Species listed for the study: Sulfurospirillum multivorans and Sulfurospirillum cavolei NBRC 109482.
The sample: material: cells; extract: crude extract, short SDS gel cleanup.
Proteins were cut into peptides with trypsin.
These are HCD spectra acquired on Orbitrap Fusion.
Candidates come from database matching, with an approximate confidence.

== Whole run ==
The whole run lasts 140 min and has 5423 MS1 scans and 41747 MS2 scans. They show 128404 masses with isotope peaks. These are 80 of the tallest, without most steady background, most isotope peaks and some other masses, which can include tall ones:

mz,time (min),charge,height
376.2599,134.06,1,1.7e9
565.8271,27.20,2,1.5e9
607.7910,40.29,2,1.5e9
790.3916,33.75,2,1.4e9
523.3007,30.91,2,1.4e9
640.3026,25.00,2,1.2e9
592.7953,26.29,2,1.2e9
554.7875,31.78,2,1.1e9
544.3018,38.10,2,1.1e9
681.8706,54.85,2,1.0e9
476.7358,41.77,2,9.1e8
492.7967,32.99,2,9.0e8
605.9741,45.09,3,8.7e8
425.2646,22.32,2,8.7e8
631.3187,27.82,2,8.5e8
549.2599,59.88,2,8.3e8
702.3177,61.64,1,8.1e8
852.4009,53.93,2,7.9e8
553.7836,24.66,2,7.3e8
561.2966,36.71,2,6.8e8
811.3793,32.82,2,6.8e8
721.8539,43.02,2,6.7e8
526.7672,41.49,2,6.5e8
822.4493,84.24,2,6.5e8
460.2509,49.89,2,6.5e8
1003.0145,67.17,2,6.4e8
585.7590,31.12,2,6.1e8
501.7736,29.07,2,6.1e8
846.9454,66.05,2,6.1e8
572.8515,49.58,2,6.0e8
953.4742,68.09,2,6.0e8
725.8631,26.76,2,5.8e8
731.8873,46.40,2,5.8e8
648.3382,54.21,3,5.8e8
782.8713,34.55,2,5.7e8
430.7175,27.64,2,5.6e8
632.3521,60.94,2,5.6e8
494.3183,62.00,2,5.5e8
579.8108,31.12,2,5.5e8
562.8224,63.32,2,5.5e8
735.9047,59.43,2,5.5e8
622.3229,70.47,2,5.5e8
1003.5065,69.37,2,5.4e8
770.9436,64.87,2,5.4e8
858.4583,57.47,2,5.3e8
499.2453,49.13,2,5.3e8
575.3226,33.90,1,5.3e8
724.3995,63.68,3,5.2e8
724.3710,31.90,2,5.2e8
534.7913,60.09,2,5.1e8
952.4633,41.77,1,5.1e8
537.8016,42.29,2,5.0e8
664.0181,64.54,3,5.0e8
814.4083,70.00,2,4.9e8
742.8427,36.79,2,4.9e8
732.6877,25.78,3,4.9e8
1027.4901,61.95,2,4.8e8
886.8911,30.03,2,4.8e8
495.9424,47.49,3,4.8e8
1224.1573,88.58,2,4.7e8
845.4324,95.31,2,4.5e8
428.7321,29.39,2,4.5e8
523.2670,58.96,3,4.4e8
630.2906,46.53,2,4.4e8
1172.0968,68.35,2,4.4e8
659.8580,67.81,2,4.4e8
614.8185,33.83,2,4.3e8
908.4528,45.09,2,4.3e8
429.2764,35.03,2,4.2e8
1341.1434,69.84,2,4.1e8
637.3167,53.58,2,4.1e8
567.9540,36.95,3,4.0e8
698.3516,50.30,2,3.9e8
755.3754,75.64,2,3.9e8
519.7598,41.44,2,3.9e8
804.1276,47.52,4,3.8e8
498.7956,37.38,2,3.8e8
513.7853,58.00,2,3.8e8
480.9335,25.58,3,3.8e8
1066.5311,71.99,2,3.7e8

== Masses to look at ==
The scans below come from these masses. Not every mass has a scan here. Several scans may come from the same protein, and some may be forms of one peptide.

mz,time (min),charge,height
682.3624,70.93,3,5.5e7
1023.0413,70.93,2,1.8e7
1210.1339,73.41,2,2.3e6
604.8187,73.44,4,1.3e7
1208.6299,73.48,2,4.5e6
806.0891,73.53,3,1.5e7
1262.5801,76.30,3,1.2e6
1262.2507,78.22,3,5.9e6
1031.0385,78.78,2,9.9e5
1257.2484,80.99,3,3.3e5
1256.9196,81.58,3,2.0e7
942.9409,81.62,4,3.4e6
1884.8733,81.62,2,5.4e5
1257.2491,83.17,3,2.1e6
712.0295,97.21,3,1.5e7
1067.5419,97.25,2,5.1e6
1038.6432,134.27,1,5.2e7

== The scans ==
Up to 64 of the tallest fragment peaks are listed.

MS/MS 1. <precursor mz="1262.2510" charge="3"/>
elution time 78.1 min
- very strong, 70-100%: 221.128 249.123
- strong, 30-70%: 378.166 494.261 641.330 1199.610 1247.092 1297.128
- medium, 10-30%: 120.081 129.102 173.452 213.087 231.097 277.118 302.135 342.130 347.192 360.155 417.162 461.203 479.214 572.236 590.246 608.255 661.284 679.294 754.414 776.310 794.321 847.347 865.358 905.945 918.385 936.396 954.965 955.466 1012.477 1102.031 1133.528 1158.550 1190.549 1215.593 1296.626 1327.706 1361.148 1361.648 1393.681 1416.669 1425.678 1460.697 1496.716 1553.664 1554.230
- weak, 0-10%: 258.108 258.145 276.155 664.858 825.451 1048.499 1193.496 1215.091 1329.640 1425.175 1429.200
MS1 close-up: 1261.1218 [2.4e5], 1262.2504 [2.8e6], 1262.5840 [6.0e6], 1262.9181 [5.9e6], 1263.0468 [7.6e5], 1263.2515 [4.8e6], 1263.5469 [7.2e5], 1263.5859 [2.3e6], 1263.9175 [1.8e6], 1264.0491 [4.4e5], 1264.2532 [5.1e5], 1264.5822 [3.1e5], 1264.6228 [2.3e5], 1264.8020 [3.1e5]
Assigned peaks:
221.128  a2
249.123  b2
641.330  y5
378.166  b3
1297.128  y23++ iso1
1199.610  y10
494.261  y4
1247.092  y22++
1190.549  y21++
1133.528  y20++
1361.648  y24++ iso1
590.246  b5-H2O
847.347  b8-H2O
347.192  y3
461.203  b4-H2O
1425.678  y25++ iso1
479.214  b4
955.466  y16++ iso1
661.284  b6-H2O
794.321  b7
865.358  b8
231.097  int(ET)
1327.706  y11
918.385  b9-H2O
936.396  b9
1215.593  y22-CH4SO++ iso1
277.118  int(FE)
120.081  immonium F
1296.626  y23++
608.255  b5
776.310  b7-H2O
213.087  int(ET-H2O)
1416.669  y25-NH3++
1460.697  y26++
1361.148  y24++
679.294  b6
954.965  y16++
360.155  b3-H2O
417.162  int(TEAD)
129.102  y1-H2O
754.414  y6
1158.550  y21-CH4SO++
302.135  int(TEA)
1012.477  y17++
1193.496  b11
258.108  int(QE)
1215.091  y22-CH4SO++
276.155  y2
825.451  y7
1425.175  y25++
258.145  y2-H2O
Rank 1: TFETEADAAQEVLNGNADGM[Oxidation]VYDKPYNAIFFAEK
Match confidence: 99%
Alternative assignments: -
Source protein: Glutamine-binding periplasmic protein (SMUL_0182, A0AA86AJM3)

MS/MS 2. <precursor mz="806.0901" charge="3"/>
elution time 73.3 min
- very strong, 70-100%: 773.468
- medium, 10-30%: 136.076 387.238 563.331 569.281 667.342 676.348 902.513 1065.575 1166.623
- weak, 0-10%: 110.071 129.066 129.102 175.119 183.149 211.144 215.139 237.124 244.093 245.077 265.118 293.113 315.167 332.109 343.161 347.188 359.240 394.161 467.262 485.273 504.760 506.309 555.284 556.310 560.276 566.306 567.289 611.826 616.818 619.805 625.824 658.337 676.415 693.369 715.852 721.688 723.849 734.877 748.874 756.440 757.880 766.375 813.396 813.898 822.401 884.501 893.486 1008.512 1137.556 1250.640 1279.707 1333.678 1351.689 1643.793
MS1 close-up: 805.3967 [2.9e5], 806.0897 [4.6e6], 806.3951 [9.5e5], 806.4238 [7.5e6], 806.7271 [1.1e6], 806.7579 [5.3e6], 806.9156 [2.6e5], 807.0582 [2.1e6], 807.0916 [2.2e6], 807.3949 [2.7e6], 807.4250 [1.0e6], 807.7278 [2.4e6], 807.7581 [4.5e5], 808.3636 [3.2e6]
Assigned peaks:
773.468  y7
1065.575  y9
902.513  y8
569.281  b11++
563.331  y5
387.238  y7++
667.342  b13-H2O++
1166.623  y10
136.076  immonium Y
676.348  b13++
625.824  b12++
676.415  y6
504.760  b10++
1137.556  b11
265.118  int(TY)
693.369  b7
237.124  int(TY-CO)
1250.640  b12
244.093  b3
822.401  b15++
748.874  b14-H2O++
175.119  y1
183.149  int(PL-CO)
556.310  b6
359.240  y3
757.880  b14++
293.113  int(YE)
1351.689  b13
884.501  y8-H2O
1333.678  b13-H2O
129.066  b2
1008.512  b10
506.309  y4
110.071  immonium H
813.898  b15-H2O++ iso1
211.144  int(PL)
485.273  b5
1279.707  y11
347.188  b7++
813.396  b15-H2O++
1643.793  b15
315.167  int(ADK)
394.161  int(TYE)
245.077  int(DE)
332.109  int(SDE)
756.440  y7-NH3
560.276  b11-H2O++
215.139  int(LT)
893.486  b9
616.818  b12-H2O++
467.262  b5-H2O
Rank 1: GADKLAHLSDELTYEPLGFAIR
Match confidence: 99%
Alternative assignments: -
Source protein: Glutamine-binding periplasmic protein (SMUL_0182, A0AA86AJM3)

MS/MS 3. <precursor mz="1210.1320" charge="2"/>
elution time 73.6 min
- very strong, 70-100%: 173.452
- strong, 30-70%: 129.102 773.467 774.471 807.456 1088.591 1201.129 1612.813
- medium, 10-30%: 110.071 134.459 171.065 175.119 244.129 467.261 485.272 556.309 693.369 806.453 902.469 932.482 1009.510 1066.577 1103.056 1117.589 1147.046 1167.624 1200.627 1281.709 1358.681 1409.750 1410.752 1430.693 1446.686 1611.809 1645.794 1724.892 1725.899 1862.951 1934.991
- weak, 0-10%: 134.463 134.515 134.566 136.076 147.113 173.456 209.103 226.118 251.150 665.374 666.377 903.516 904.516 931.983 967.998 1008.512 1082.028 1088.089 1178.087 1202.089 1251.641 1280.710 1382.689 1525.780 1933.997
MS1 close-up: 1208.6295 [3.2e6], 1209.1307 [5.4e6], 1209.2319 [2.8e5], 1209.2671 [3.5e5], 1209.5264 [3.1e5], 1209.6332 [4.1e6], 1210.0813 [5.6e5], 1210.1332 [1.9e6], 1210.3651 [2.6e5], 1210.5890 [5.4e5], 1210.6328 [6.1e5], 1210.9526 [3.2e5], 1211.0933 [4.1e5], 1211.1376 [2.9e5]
Assigned peaks:
774.471  y7 iso1
807.456  b8 iso1
773.467  y7
175.119  y1
693.369  b7
556.309  b6
806.453  b8
485.272  b5
467.261  b5-H2O
1009.510  b10 iso1
110.071  immonium H
1008.512  b10
136.076  immonium Y
666.377  a7 iso1
665.374  a7
Rank 1: GADKLAHLSDELTYEPLGFAIR at M+3
Match confidence: 85%
Alternative assignments: none of these [15%]
Source protein: Glutamine-binding periplasmic protein (SMUL_0182, A0AA86AJM3)

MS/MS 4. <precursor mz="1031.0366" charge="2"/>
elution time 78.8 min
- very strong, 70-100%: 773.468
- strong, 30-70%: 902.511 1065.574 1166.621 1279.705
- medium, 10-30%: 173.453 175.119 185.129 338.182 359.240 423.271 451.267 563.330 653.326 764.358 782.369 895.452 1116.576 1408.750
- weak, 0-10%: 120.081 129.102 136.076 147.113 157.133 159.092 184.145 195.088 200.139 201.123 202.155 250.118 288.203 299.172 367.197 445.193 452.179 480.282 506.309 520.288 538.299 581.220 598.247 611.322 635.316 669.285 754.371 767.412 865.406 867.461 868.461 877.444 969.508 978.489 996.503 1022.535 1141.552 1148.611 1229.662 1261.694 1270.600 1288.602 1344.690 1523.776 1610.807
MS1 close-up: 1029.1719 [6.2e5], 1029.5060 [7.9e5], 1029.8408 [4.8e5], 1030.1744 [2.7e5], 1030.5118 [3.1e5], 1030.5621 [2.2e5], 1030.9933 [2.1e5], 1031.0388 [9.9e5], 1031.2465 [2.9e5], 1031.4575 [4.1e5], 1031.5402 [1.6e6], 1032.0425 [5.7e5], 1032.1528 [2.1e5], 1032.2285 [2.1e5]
Against scan 2, this peptide measures about 355.19 Da lighter. The peaks in common include scan 2's y3, y4, y5, y7, y8, y9, y10 and y11. Moved by the same mass: scan 2's b7 to 338.182 (b3 here), b9 to 538.299 (b5 here), b10 to 653.326 (b6 here), b11 to 782.369 (b7 here), b12 to 895.452 (b8 here).
Assigned peaks:
773.468  y7
1166.621  y10
902.511  y8
1065.574  y9
1279.705  y11
338.182  b3
782.369  b7
451.267  b4
653.326  b6
563.330  y5
175.119  y1
359.240  y3
1408.750  y12
764.358  b7-H2O
895.452  b8
185.129  b2
423.271  a4
136.076  immonium Y
520.288  b5-H2O
538.299  b5
978.489  b9-H2O
1523.776  y13
1610.807  y14
635.316  b6-H2O
506.309  y4
120.081  immonium F
288.203  y2
157.133  a2
445.193  int(LSDE)
754.371  a7
1141.552  b10-H2O
996.503  b9
201.123  int(LS)
1148.611  y10-H2O
1270.600  b11-H2O
1261.694  y11-H2O
877.444  b8-H2O
1288.602  b11
867.461  a8
Rank 1: LAH[Oxidation]LSDELTYEPLGFAIR
Match confidence: 70%
Alternative assignments: none of these [30%]
Source protein: Glutamine-binding periplasmic protein (SMUL_0182, A0AA86AJM3), if the peptide is right

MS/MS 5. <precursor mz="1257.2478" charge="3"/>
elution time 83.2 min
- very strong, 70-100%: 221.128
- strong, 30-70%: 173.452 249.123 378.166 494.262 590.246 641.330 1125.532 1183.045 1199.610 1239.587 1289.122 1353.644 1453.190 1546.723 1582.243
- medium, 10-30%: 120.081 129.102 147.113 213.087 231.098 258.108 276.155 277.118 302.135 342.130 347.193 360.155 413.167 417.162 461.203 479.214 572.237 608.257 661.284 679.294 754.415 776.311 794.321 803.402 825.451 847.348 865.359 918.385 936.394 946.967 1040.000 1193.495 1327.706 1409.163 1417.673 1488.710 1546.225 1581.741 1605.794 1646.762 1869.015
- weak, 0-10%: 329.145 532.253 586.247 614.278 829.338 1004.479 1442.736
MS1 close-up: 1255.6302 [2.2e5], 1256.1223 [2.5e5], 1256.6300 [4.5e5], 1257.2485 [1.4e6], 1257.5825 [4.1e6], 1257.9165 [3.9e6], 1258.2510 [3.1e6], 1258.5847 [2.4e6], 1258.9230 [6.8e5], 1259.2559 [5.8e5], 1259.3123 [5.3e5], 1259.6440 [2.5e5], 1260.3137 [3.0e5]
Compared with scan 1, this peptide measures about 15.01 Da lighter. The peaks in common include scan 1's y2, y3, y4, y5, y6, y7, y10 and y11. Moved by the same mass, divided by the ion's charge: that scan's y21++ to 1183.045, y22++ to 1239.587, y23++ to 1289.122, y24++ to 1353.644, y25++ to 1417.673.
Assigned peaks:
221.128  a2
249.123  b2
1199.610  y10
1125.532  y20++
641.330  y5
378.166  b3
1239.587  y22++
1289.122  y23++
1183.045  y21++
1546.723  y28++ iso1
494.262  y4
1582.243  y29++ iso1
1353.644  y24++
1453.190  y26++
590.246  b5-H2O
1409.163  y25-NH3++
847.348  b8-H2O
865.359  b8
661.284  b6-H2O
1417.673  y25++
347.193  y3
479.214  b4
946.967  y16++
794.321  b7
461.203  b4-H2O
1327.706  y11
231.098  int(ET)
918.385  b9-H2O
1488.710  y27++
936.394  b9
213.087  int(ET-H2O)
120.081  immonium F
417.162  int(TEAD)
1546.225  y28++
1605.794  y13
360.155  b3-H2O
276.155  y2
803.402  y13++
608.257  b5
776.311  b7-H2O
277.118  int(FE)
1581.741  y29++
129.102  y1-H2O
258.108  int(QE)
679.294  b6
1193.495  b11
302.135  int(TEA)
754.415  y6
1040.000  y18++
147.113  y1
825.451  y7
1004.479  y17++
329.145  int(AQE)
1442.736  y12
Rank 1: TFETEADAAQEVLN[Deamidated]GNADGMVYDKPYNAIFFAEK
Match confidence: 98%
Alternative assignments: -
Source protein: Glutamine-binding periplasmic protein (SMUL_0182, A0AA86AJM3)

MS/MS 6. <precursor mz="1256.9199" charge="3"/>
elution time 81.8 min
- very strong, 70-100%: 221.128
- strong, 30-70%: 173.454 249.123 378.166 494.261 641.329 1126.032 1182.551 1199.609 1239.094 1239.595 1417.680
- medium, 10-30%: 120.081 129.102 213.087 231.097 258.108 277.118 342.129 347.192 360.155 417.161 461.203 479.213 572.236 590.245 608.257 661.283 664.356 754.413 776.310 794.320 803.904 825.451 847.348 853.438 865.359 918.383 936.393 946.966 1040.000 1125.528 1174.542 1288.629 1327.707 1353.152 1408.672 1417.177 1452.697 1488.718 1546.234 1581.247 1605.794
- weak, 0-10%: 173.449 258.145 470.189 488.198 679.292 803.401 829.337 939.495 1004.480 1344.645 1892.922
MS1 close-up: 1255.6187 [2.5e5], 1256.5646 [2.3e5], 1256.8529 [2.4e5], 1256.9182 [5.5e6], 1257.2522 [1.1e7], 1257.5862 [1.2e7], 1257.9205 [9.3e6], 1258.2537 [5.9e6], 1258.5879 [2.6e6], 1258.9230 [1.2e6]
Compared with scan 5, the neutral mass is about 0.98 Da lighter. Shared peaks include that scan's y10, y11, y13, y13++, y16++, y17++, y18++ and y20++. Shifted by that mass, divided by the ion's charge: scan 5's y21++ to 1182.551, y22++ to 1239.094, y23++ to 1288.629, y24++ to 1353.152, y25++ to 1417.177.
Assigned peaks:
221.128  a2
249.123  b2
1239.595  y22++ iso1
641.329  y5
378.166  b3
1182.551  y21++
1199.609  y10
1126.032  y20++ iso1
1239.094  y22++
494.261  y4
1417.680  y25++ iso1
347.192  y3
847.348  b8-H2O
590.245  b5-H2O
1288.629  y23++
1452.697  y26++
1353.152  y24++
946.966  y16++
1125.528  y20++
936.393  b9
1327.707  y11
231.097  int(ET)
865.359  b8
461.203  b4-H2O
661.283  b6-H2O
479.213  b4
1417.177  y25++
776.310  b7-H2O
360.155  b3-H2O
918.383  b9-H2O
120.081  immonium F
1605.794  y13
794.320  b7
754.413  y6
213.087  int(ET-H2O)
277.118  int(FE)
608.257  b5
1581.247  y29++
825.451  y7
129.102  y1-H2O
1040.000  y18++
417.161  int(TEAD)
258.108  int(QE)
1408.672  y25-NH3++
803.904  y13++ iso1
664.356  y11++
1004.480  y17++
803.401  y13++
939.495  y8
258.145  y2-H2O
679.292  b6
1892.922  y16
1344.645  y24-NH3++
Rank 1: TFETEADAAQEVLNGNADGMVYDKPYNAIFFAEK
Match confidence: 99%
Alternative assignments: -
Source protein: Glutamine-binding periplasmic protein (SMUL_0182, A0AA86AJM3)

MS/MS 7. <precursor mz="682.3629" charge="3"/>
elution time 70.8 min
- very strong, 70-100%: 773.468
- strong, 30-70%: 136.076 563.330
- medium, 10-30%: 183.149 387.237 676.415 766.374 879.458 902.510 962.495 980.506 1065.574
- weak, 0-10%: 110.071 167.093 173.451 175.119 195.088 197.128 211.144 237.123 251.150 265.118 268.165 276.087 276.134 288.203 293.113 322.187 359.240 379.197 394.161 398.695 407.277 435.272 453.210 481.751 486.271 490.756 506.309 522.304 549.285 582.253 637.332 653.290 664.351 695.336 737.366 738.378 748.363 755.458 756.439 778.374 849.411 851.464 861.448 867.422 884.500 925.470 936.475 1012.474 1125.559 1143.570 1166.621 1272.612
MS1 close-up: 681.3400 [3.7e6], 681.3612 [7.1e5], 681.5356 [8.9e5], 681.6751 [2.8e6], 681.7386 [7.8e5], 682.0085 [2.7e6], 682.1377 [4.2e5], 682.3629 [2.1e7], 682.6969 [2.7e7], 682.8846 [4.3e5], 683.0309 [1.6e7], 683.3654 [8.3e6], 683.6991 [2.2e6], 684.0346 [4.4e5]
Compared with scan 2, this peptide measures about 371.18 Da lighter. The peaks in common include scan 2's y4, y5, y6, y7, y7++, y8, y9 and y10. Moved by the same mass: that scan's b7 to 322.187 (b3 here), b9 to 522.304 (b5 here), b10 to 637.332 (b6 here), b11 to 766.374 (b7 here), b12 to 879.458 (b8 here).
Assigned peaks:
773.468  y7
136.076  immonium Y
563.330  y5
962.495  b9-H2O
387.237  y7++
766.374  b7
879.458  b8
902.510  y8
676.415  y6
980.506  b9
1065.574  y9
183.149  int(PL-CO)
322.187  b3
293.113  int(YE)
265.118  int(TY)
237.123  int(TY-CO)
175.119  y1
481.751  b9-H2O++
435.272  b4
359.240  y3
506.309  y4
1272.612  b11
637.332  b6
211.144  int(PL)
884.500  y8-H2O
1125.559  b10-H2O
110.071  immonium H
738.378  a7
490.756  b9++
1166.621  y10
851.464  a8
1143.570  b10
756.439  y7-NH3
522.304  b5
268.165  int(PLG)
748.363  b7-H2O
394.161  int(TYE)
251.150  int(HL)
486.271  int(PLGFA)
288.203  y2
453.210  int(HLSD)
407.277  a4
861.448  b8-H2O
276.134  int(GFA)
Rank 1: LAHLSDELTYEPLGFAIR
Match confidence: 99%
Alternative assignments: -
Source protein: Glutamine-binding periplasmic protein (SMUL_0182, A0AA86AJM3)

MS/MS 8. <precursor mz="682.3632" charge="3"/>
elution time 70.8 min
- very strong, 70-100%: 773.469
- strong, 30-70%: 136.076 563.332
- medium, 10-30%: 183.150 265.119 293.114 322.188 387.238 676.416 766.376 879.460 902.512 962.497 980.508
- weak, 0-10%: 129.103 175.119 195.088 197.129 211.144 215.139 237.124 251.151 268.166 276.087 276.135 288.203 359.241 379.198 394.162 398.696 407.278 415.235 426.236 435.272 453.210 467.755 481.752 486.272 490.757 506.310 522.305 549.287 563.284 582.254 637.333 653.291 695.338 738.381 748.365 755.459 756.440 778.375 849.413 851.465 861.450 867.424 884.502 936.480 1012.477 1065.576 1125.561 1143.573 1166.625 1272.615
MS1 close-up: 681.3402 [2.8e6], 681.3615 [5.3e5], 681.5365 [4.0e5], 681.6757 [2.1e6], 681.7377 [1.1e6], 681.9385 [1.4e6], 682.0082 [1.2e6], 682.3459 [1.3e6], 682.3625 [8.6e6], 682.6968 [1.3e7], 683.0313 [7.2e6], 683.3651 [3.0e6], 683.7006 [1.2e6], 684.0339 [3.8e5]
Same precursor as scan 7 and at about the same time. Recurring here: scan 7's y4, y5, y6, y7, y7++, y8, y9 and y10.
Assigned peaks:
773.469  y7
136.076  immonium Y
563.332  y5
387.238  y7++
962.497  b9-H2O
766.376  b7
676.416  y6
902.512  y8
879.460  b8
183.150  int(PL-CO)
980.508  b9
322.188  b3
265.119  int(TY)
293.114  int(YE)
237.124  int(TY-CO)
1065.576  y9
175.119  y1
481.752  b9-H2O++
435.272  b4
359.241  y3
637.333  b6
211.144  int(PL)
506.310  y4
1272.615  b11
490.757  b9++
884.502  y8-H2O
1125.561  b10-H2O
268.166  int(PLG)
522.305  b5
738.381  a7
1143.573  b10
851.465  a8
1166.625  y10
251.151  int(HL)
756.440  y7-NH3
394.162  int(TYE)
197.129  int(LT-H2O)
486.272  int(PLGFA)
748.365  b7-H2O
288.203  y2
407.278  a4
453.210  int(HLSD)
276.135  int(GFA)
215.139  int(LT)
861.450  b8-H2O
415.235  int(PLGF)
563.284  b10-H2O++
Rank 1: LAHLSDELTYEPLGFAIR
Match confidence: 99%
Alternative assignments: -
Source protein: Glutamine-binding periplasmic protein (SMUL_0182, A0AA86AJM3)

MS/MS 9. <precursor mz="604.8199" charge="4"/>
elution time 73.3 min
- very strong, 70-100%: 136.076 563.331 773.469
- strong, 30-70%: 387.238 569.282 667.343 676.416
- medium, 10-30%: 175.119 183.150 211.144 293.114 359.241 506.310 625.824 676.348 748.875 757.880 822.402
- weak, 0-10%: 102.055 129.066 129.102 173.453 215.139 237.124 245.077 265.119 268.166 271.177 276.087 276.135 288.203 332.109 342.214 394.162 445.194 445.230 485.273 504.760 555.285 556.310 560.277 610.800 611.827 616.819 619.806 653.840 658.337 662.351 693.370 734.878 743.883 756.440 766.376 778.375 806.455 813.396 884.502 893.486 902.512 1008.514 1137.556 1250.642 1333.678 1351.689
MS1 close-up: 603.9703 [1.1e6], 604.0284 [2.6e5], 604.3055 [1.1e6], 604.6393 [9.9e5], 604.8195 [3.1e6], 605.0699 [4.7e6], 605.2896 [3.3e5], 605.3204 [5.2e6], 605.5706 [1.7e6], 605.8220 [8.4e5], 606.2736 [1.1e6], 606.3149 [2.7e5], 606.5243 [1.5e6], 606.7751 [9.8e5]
Same neutral mass as scan 2, at another charge and at about the same time. Recurring here: that scan's y1, y3, y4, y5, y6, y7, y7++ and y8.
Assigned peaks:
563.331  y5
773.469  y7
136.076  immonium Y
667.343  b13-H2O++
387.238  y7++
676.416  y6
569.282  b11++
676.348  b13++
183.150  int(PL-CO)
625.824  b12++
822.402  b15++
506.310  y4
293.114  int(YE)
359.241  y3
748.875  b14-H2O++
757.880  b14++
211.144  int(PL)
175.119  y1
265.119  int(TY)
504.760  b10++
237.124  int(TY-CO)
902.512  y8
806.455  b8
693.370  b7
1137.556  b11
556.310  b6
884.502  y8-H2O
813.396  b15-H2O++
1250.642  b12
268.166  int(PLG)
288.203  y2
1333.678  b13-H2O
485.273  b5
394.162  int(TYE)
616.819  b12-H2O++
276.135  int(GFA)
1351.689  b13
1008.514  b10
560.277  b11-H2O++
271.177  y2-NH3
129.066  b2
245.077  int(DE)
215.139  int(LT)
445.194  int(LSDE)
102.055  immonium E
332.109  int(SDE)
893.486  b9
342.214  y3-NH3
756.440  y7-NH3
Rank 1: GADKLAHLSDELTYEPLGFAIR
Match confidence: 99%
Alternative assignments: -
Source protein: Glutamine-binding periplasmic protein (SMUL_0182, A0AA86AJM3)

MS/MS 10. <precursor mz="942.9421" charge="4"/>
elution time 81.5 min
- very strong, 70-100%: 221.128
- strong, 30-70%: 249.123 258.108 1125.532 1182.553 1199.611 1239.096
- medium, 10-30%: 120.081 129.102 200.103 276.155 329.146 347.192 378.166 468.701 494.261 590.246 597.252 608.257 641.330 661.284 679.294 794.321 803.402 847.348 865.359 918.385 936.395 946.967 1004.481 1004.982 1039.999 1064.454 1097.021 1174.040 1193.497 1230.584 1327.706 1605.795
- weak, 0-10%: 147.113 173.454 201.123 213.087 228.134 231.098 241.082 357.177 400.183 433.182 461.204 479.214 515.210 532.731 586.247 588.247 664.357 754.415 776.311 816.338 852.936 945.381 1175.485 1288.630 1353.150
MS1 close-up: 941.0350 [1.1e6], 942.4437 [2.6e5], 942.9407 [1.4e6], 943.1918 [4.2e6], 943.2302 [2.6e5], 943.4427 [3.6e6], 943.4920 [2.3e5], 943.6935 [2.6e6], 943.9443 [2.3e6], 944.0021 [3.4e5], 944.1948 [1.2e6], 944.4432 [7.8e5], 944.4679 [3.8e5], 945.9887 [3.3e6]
Same neutral mass as scan 6, at another charge and at about the same time. The peaks in common include scan 6's y16++, y17++, y18++, y20++, y21++, y22++, y23++ and y24++.
Assigned peaks:
221.128  a2
1182.553  y21++
249.123  b2
1239.096  y22++
1125.532  y20++
1199.611  y10
258.108  int(QE)
641.330  y5
1193.497  b11
865.359  b8
1004.982  y17++ iso1
946.967  y16++
378.166  b3
494.261  y4
794.321  b7
1004.481  y17++
347.192  y3
936.395  b9
1174.040  y21-NH3++
1230.584  y22-NH3++
847.348  b8-H2O
1039.999  y18++
200.103  int(AQ)
918.385  b9-H2O
1064.454  b10
329.146  int(AQE)
129.102  y1-H2O
120.081  immonium F
1327.706  y11
1097.021  y19++
803.402  y13++
679.294  b6
590.246  b5-H2O
661.284  b6-H2O
608.257  b5
276.155  y2
1605.795  y13
1288.630  y23++
852.936  y14++
479.214  b4
1353.150  y24++
776.311  b7-H2O
754.415  y6
461.204  b4-H2O
147.113  y1
213.087  int(ET-H2O)
228.134  int(LN)
664.357  y11++
400.183  int(AAQE)
1175.485  b11-H2O
231.098  int(ET)
357.177  int(QEV)
Rank 1: TFETEADAAQEVLNGNADGMVYDKPYNAIFFAEK
Match confidence: 99%
Alternative assignments: -
Source protein: Glutamine-binding periplasmic protein (SMUL_0182, A0AA86AJM3)

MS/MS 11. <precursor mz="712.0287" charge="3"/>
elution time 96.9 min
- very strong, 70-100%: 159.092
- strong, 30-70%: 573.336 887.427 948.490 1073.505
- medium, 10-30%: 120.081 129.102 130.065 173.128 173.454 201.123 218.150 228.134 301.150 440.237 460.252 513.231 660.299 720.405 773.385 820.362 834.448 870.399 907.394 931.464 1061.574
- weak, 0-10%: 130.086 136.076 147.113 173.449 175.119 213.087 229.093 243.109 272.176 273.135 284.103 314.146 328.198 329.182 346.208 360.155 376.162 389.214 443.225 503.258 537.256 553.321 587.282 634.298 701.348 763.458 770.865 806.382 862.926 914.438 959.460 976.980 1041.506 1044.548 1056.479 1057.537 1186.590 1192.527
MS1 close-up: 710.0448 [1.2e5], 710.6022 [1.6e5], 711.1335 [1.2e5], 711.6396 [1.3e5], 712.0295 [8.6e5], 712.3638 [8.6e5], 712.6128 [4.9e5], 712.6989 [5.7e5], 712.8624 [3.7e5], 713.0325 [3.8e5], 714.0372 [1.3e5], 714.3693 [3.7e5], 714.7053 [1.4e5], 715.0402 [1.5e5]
Assigned peaks:
159.092  immonium W
948.490  y8
887.427  b8
573.336  y5
1073.505  b9
460.252  y4
660.299  b6
834.448  y7
773.385  b7
720.405  y6
931.464  y8-NH3
120.081  immonium F
1061.574  y9
201.123  y2-NH3
129.102  y1-H2O
301.150  b3
870.399  b8-NH3
218.150  y2
228.134  int(LN)
513.231  b5
376.162  int(NNF)
1044.548  y9-NH3
147.113  y1
329.182  y3-NH3
229.093  int(NN)
346.208  y3
1186.590  b10
1056.479  b9-NH3
503.258  int(FLNQ)
537.256  b9++
360.155  int(PDF)
443.225  y4-NH3
243.109  int(NQ)
130.086  y1-NH3
213.087  int(DP)
328.198  y3-H2O
587.282  int(PDFLN)
314.146  int(NQA)
Rank 1: KGDPDFLNWLNNFLNQAK
Match confidence: 99%
Alternative assignments: -
Source protein: Glutamine-binding periplasmic protein (SMUL_0182, A0AA86AJM3)

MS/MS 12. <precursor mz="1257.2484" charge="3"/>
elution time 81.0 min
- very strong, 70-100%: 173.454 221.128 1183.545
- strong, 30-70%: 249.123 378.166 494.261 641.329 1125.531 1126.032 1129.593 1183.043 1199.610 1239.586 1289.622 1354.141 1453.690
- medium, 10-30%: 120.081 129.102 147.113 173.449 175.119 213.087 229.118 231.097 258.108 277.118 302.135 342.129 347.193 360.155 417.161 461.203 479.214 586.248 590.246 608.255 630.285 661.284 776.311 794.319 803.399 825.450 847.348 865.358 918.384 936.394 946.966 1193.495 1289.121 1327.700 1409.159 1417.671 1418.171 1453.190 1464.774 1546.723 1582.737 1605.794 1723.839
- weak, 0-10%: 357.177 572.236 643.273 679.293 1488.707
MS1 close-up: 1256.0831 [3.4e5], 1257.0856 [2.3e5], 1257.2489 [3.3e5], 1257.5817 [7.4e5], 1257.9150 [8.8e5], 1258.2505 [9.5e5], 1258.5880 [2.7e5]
Same precursor as scan 5, but 2 min earlier. The peaks in common include that scan's y16++, y20++, y21++, y22++, y23++, y25++, y26++ and y27++.
Assigned peaks:
1183.545  y21++ iso1
221.128  a2
1126.032  y20++ iso1
249.123  b2
1183.043  y21++
1199.610  y10
641.329  y5
1289.622  y23++ iso1
1239.586  y22++
378.166  b3
494.261  y4
1125.531  y20++
1453.690  y26++ iso1
865.358  b8
661.284  b6-H2O
936.394  b9
1289.121  y23++
847.348  b8-H2O
1418.171  y25++ iso1
946.966  y16++
120.081  immonium F
590.246  b5-H2O
347.193  y3
776.311  b7-H2O
277.118  int(FE)
129.102  y1-H2O
461.203  b4-H2O
479.214  b4
1409.159  y25-NH3++
231.097  int(ET)
213.087  int(ET-H2O)
803.399  y13++
794.319  b7
147.113  y1
360.155  b3-H2O
918.384  b9-H2O
1327.700  y11
608.255  b5
1453.190  y26++
417.161  int(TEAD)
258.108  int(QE)
229.118  int(EV)
825.450  y7
1605.794  y13
1417.671  y25++
1193.495  b11
302.135  int(TEA)
357.177  int(QEV)
1488.707  y27++
679.293  b6
Rank 1: TFETEADAAQEVLN[Deamidated]GNADGMVYDKPYNAIFFAEK
Match confidence: 90%
Alternative assignments: TFETEADAAQEVLNGN[Deamidated]ADGMVYDKPYNAIFFAEK [5%]
These differ only in where the modification sits.
Source protein: Glutamine-binding periplasmic protein (SMUL_0182, A0AA86AJM3)

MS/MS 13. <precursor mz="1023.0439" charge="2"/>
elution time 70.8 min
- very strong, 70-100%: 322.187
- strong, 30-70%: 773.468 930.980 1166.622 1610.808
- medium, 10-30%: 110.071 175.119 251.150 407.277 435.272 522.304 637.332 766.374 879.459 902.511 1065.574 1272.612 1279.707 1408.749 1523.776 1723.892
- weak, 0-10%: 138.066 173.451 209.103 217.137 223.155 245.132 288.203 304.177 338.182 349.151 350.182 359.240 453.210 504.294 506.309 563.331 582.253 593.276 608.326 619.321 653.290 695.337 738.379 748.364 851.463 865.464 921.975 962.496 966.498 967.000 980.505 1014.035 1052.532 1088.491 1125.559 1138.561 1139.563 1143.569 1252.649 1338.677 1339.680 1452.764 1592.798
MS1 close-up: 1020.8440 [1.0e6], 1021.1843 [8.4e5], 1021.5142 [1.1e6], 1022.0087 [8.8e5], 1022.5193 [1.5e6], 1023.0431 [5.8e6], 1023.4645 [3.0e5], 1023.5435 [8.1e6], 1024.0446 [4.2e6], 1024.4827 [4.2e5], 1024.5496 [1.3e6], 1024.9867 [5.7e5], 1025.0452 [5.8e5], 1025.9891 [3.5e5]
The same neutral mass as scan 8, in a different charge state and at about the same time. Shared peaks include that scan's y2, y3, y4, y5, y7, y8, y9 and y10.
Assigned peaks:
322.187  b3
773.468  y7
1610.808  y14
1166.622  y10
930.980  y16++
435.272  b4
110.071  immonium H
1065.574  y9
766.374  b7
902.511  y8
251.150  int(HL)
1279.707  y11
879.459  b8
1723.892  y15
637.332  b6
407.277  a4
1408.749  y12
1523.776  y13
1272.612  b11
522.304  b5
175.119  y1
1014.035  prec-H2O++
223.155  int(HL-CO)
980.505  b9
563.331  y5
304.177  b3-H2O
921.975  y16-H2O++
359.240  y3
962.496  b9-H2O
1125.559  b10-H2O
453.210  int(HLSD)
967.000  y17++ iso1
209.103  int(AH)
1143.569  b10
966.498  y17++
738.379  a7
851.463  a8
504.294  b5-H2O
748.364  b7-H2O
619.321  b6-H2O
506.309  y4
338.182  int(HLS)
1592.798  y14-H2O
288.203  y2
Rank 1: LAHLSDELTYEPLGFAIR
Match confidence: 99%
Alternative assignments: -
Source protein: Glutamine-binding periplasmic protein (SMUL_0182, A0AA86AJM3)
Probably co-isolated: LMANYISISADGTVTGTTTK (2+), giving b2 245.132, b5 593.276, y6 608.326, y9 865.464, y12 1138.561, y14 1338.677

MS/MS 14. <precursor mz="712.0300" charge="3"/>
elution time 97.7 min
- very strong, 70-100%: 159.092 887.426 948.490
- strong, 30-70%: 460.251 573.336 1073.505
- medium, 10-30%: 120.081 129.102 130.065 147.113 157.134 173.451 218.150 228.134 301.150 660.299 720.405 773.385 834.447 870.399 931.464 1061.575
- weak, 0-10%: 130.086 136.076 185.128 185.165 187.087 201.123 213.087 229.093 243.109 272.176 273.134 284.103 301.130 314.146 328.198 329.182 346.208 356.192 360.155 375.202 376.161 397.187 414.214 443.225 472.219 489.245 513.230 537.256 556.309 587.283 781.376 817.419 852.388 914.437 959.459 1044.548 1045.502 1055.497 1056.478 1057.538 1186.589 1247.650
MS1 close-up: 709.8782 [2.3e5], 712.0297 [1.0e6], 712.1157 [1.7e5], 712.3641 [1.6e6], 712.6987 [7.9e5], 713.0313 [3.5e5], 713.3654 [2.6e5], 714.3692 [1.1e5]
Same precursor as scan 11. Shared peaks include that scan's y2, y3, y4, y5, y6, y7, y8 and y9.
Assigned peaks:
159.092  immonium W
948.490  y8
887.426  b8
1073.505  b9
573.336  y5
460.251  y4
834.447  y7
773.385  b7
660.299  b6
720.405  y6
931.464  y8-NH3
120.081  immonium F
1061.575  y9
129.102  y1-H2O
870.399  b8-NH3
301.150  b3
218.150  y2
147.113  y1
228.134  int(LN)
513.230  b5
346.208  y3
537.256  b9++
376.161  int(NNF)
1044.548  y9-NH3
443.225  y4-NH3
229.093  int(NN)
1186.589  b10
273.134  int(NW-CO)
329.182  y3-NH3
1056.478  b9-NH3
243.109  int(NQ)
360.155  int(PDF)
301.130  int(NW)
587.283  int(PDFLN)
328.198  y3-H2O
414.214  int(LNW)
314.146  int(NQA)
213.087  int(DP)
489.245  int(LNNF)
375.202  int(FLN)
130.086  y1-NH3
817.419  y7-NH3
1247.650  y10
356.192  int(LNQ)
781.376  b13++
201.123  y2-NH3
556.309  y5-NH3
1055.497  b9-H2O
Rank 1: KGDPDFLNWLNNFLNQAK
Match confidence: 99%
Alternative assignments: -
Source protein: Glutamine-binding periplasmic protein (SMUL_0182, A0AA86AJM3)

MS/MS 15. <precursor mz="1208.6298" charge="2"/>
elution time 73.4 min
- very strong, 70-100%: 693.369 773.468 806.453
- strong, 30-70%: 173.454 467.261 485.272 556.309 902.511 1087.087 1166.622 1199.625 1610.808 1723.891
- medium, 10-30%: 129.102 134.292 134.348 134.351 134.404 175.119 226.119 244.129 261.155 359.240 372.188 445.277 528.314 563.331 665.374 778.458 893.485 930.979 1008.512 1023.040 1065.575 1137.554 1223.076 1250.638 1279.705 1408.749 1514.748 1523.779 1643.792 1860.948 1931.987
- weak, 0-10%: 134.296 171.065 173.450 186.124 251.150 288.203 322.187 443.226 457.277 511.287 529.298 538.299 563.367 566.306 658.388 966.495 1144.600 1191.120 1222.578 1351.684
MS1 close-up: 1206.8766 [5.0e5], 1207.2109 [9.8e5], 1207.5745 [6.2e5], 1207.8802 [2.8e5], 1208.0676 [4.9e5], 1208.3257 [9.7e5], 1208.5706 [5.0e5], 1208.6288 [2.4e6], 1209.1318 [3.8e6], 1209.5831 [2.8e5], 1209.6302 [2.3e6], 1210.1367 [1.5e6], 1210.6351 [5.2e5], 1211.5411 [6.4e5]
The same neutral mass as scan 2, at another charge and at about the same time. Shared peaks include that scan's y1, y3, y5, y7, y8, y9, y10 and y11.
Assigned peaks:
806.453  b8
773.468  y7
693.369  b7
556.309  b6
1610.808  y14
485.272  b5
1199.625  prec-H2O++
1087.087  y19++
467.261  b5-H2O
1723.891  y15
1166.622  y10
902.511  y8
1008.512  b10
1643.792  b15
1408.749  y12
665.374  a7
1860.948  y16
175.119  y1
1065.575  y9
1279.705  y11
893.485  b9
372.188  b4
1250.638  b12
930.979  y16++
1523.779  y13
778.458  a8
563.331  y5
244.129  int(DK)
1137.554  b11
359.240  y3
1931.987  y17
1023.040  y18++
1514.748  b14
528.314  a6
966.495  y17++
457.277  a5
322.187  int(LAH)
1144.600  y20++
288.203  y2
251.150  int(HL)
1351.684  b13
538.299  b6-H2O
Rank 1: GADKLAHLSDELTYEPLGFAIR
Match confidence: 99%
Alternative assignments: -
Source protein: Glutamine-binding periplasmic protein (SMUL_0182, A0AA86AJM3)

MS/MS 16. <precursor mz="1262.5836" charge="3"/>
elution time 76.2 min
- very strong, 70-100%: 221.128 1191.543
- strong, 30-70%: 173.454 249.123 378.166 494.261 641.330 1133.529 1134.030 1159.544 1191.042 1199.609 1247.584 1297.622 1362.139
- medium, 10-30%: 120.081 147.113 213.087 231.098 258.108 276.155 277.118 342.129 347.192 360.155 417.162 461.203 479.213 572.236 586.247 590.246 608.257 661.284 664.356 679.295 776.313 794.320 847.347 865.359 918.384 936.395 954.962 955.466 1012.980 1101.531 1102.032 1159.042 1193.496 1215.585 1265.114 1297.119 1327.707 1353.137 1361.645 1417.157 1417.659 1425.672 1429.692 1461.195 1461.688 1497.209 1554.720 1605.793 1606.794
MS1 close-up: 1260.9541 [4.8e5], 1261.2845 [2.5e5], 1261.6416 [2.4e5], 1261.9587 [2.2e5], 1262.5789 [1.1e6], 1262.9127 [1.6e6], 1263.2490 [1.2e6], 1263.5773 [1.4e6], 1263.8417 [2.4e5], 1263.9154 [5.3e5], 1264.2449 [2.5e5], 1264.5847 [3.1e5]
Against scan 1, this peptide measures about 1.00 Da heavier. Shared peaks include that scan's y2, y3, y4, y5, y10, y11, y16++ and y20++. Moved by the same mass, divided by the ion's charge: that scan's y21++ to 1191.042, y22++ to 1247.584, y23++ to 1297.119, y24++ to 1361.645, y25++ to 1425.672.
Assigned peaks:
1191.543  y21++ iso1
221.128  a2
1134.030  y20++ iso1
249.123  b2
1191.042  y21++
641.330  y5
378.166  b3
1199.609  y10
1133.529  y20++
1247.584  y22++
1159.544  y21-CH4SO++ iso1
494.261  y4
1362.139  y24++ iso1
1297.622  y23++ iso1
865.359  b8
847.347  b8-H2O
1417.659  y25-NH3++ iso1
918.384  b9-H2O
347.192  y3
1461.688  y26++ iso1
590.246  b5-H2O
1102.032  y20-CH4SO++ iso1
661.284  b6-H2O
955.466  y16++ iso1
479.213  b4
794.320  b7
231.098  int(ET)
776.313  b7-H2O
461.203  b4-H2O
1327.707  y11
1159.042  y21-CH4SO++
1606.794  y13 iso1
954.962  y16++
1361.645  y24++
608.257  b5
936.395  b9
417.162  int(TEAD)
147.113  y1
1297.119  y23++
277.118  int(FE)
360.155  b3-H2O
1215.585  y22-CH4SO++
1417.157  y25-NH3++
1605.793  y13
258.108  int(QE)
1353.137  y24-NH3++
120.081  immonium F
276.155  y2
213.087  int(ET-H2O)
1193.496  b11
679.295  b6
1265.114  y23-CH4SO++
1101.531  y20-CH4SO++
664.356  y11++
1425.672  y25++
1461.195  y26++
Rank 1: TFETEADAAQEVLN[Deamidated]GNADGM[Oxidation]VYDKPYNAIFFAEK
Match confidence: 90%
Alternative assignments: -
Source protein: Glutamine-binding periplasmic protein (SMUL_0182, A0AA86AJM3)

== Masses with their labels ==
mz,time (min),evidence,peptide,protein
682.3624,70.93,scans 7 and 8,LAHLSDELTYEPLGFAIR,Glutamine-binding periplasmic protein (A0AA86AJM3)
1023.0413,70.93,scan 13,LAHLSDELTYEPLGFAIR,Glutamine-binding periplasmic protein (A0AA86AJM3)
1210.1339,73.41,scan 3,GADKLAHLSDELTYEPLGFAIR at M+3,Glutamine-binding periplasmic protein (A0AA86AJM3)
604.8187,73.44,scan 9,GADKLAHLSDELTYEPLGFAIR,Glutamine-binding periplasmic protein (A0AA86AJM3)
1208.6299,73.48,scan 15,GADKLAHLSDELTYEPLGFAIR,Glutamine-binding periplasmic protein (A0AA86AJM3)
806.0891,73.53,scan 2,GADKLAHLSDELTYEPLGFAIR,Glutamine-binding periplasmic protein (A0AA86AJM3)
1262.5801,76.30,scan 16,TFETEADAAQEVLN[Deamidated]GNADGM[Oxidation]VYDKPYNAIFFAEK,Glutamine-binding periplasmic protein (A0AA86AJM3)
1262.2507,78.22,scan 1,TFETEADAAQEVLNGNADGM[Oxidation]VYDKPYNAIFFAEK,Glutamine-binding periplasmic protein (A0AA86AJM3)
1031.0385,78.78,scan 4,LAH[Oxidation]LSDELTYEPLGFAIR (uncertain),"Glutamine-binding periplasmic protein (A0AA86AJM3), if the peptide is right"
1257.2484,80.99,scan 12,TFETEADAAQEVLN[Deamidated]GNADGMVYDKPYNAIFFAEK (site uncertain),Glutamine-binding periplasmic protein (A0AA86AJM3)
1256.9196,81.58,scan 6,TFETEADAAQEVLNGNADGMVYDKPYNAIFFAEK,Glutamine-binding periplasmic protein (A0AA86AJM3)
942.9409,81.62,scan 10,TFETEADAAQEVLNGNADGMVYDKPYNAIFFAEK,Glutamine-binding periplasmic protein (A0AA86AJM3)
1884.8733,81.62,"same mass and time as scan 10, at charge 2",TFETEADAAQEVLNGNADGMVYDKPYNAIFFAEK,Glutamine-binding periplasmic protein (A0AA86AJM3)
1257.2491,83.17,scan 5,TFETEADAAQEVLN[Deamidated]GNADGMVYDKPYNAIFFAEK,Glutamine-binding periplasmic protein (A0AA86AJM3)
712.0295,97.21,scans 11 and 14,KGDPDFLNWLNNFLNQAK,Glutamine-binding periplasmic protein (A0AA86AJM3)
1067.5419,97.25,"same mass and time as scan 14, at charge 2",KGDPDFLNWLNNFLNQAK,Glutamine-binding periplasmic protein (A0AA86AJM3)
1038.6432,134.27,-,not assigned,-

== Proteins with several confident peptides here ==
- Scans 1, 2, 3, 5, 6, 7, 8, 9, 10, 11, 12, 13, 14, 15 and 16: 4 peptides of Glutamine-binding periplasmic protein (SMUL_0182, A0AA86AJM3). These scans cover residues 170-243 of its 266 residues. Scan 4 may belong here too.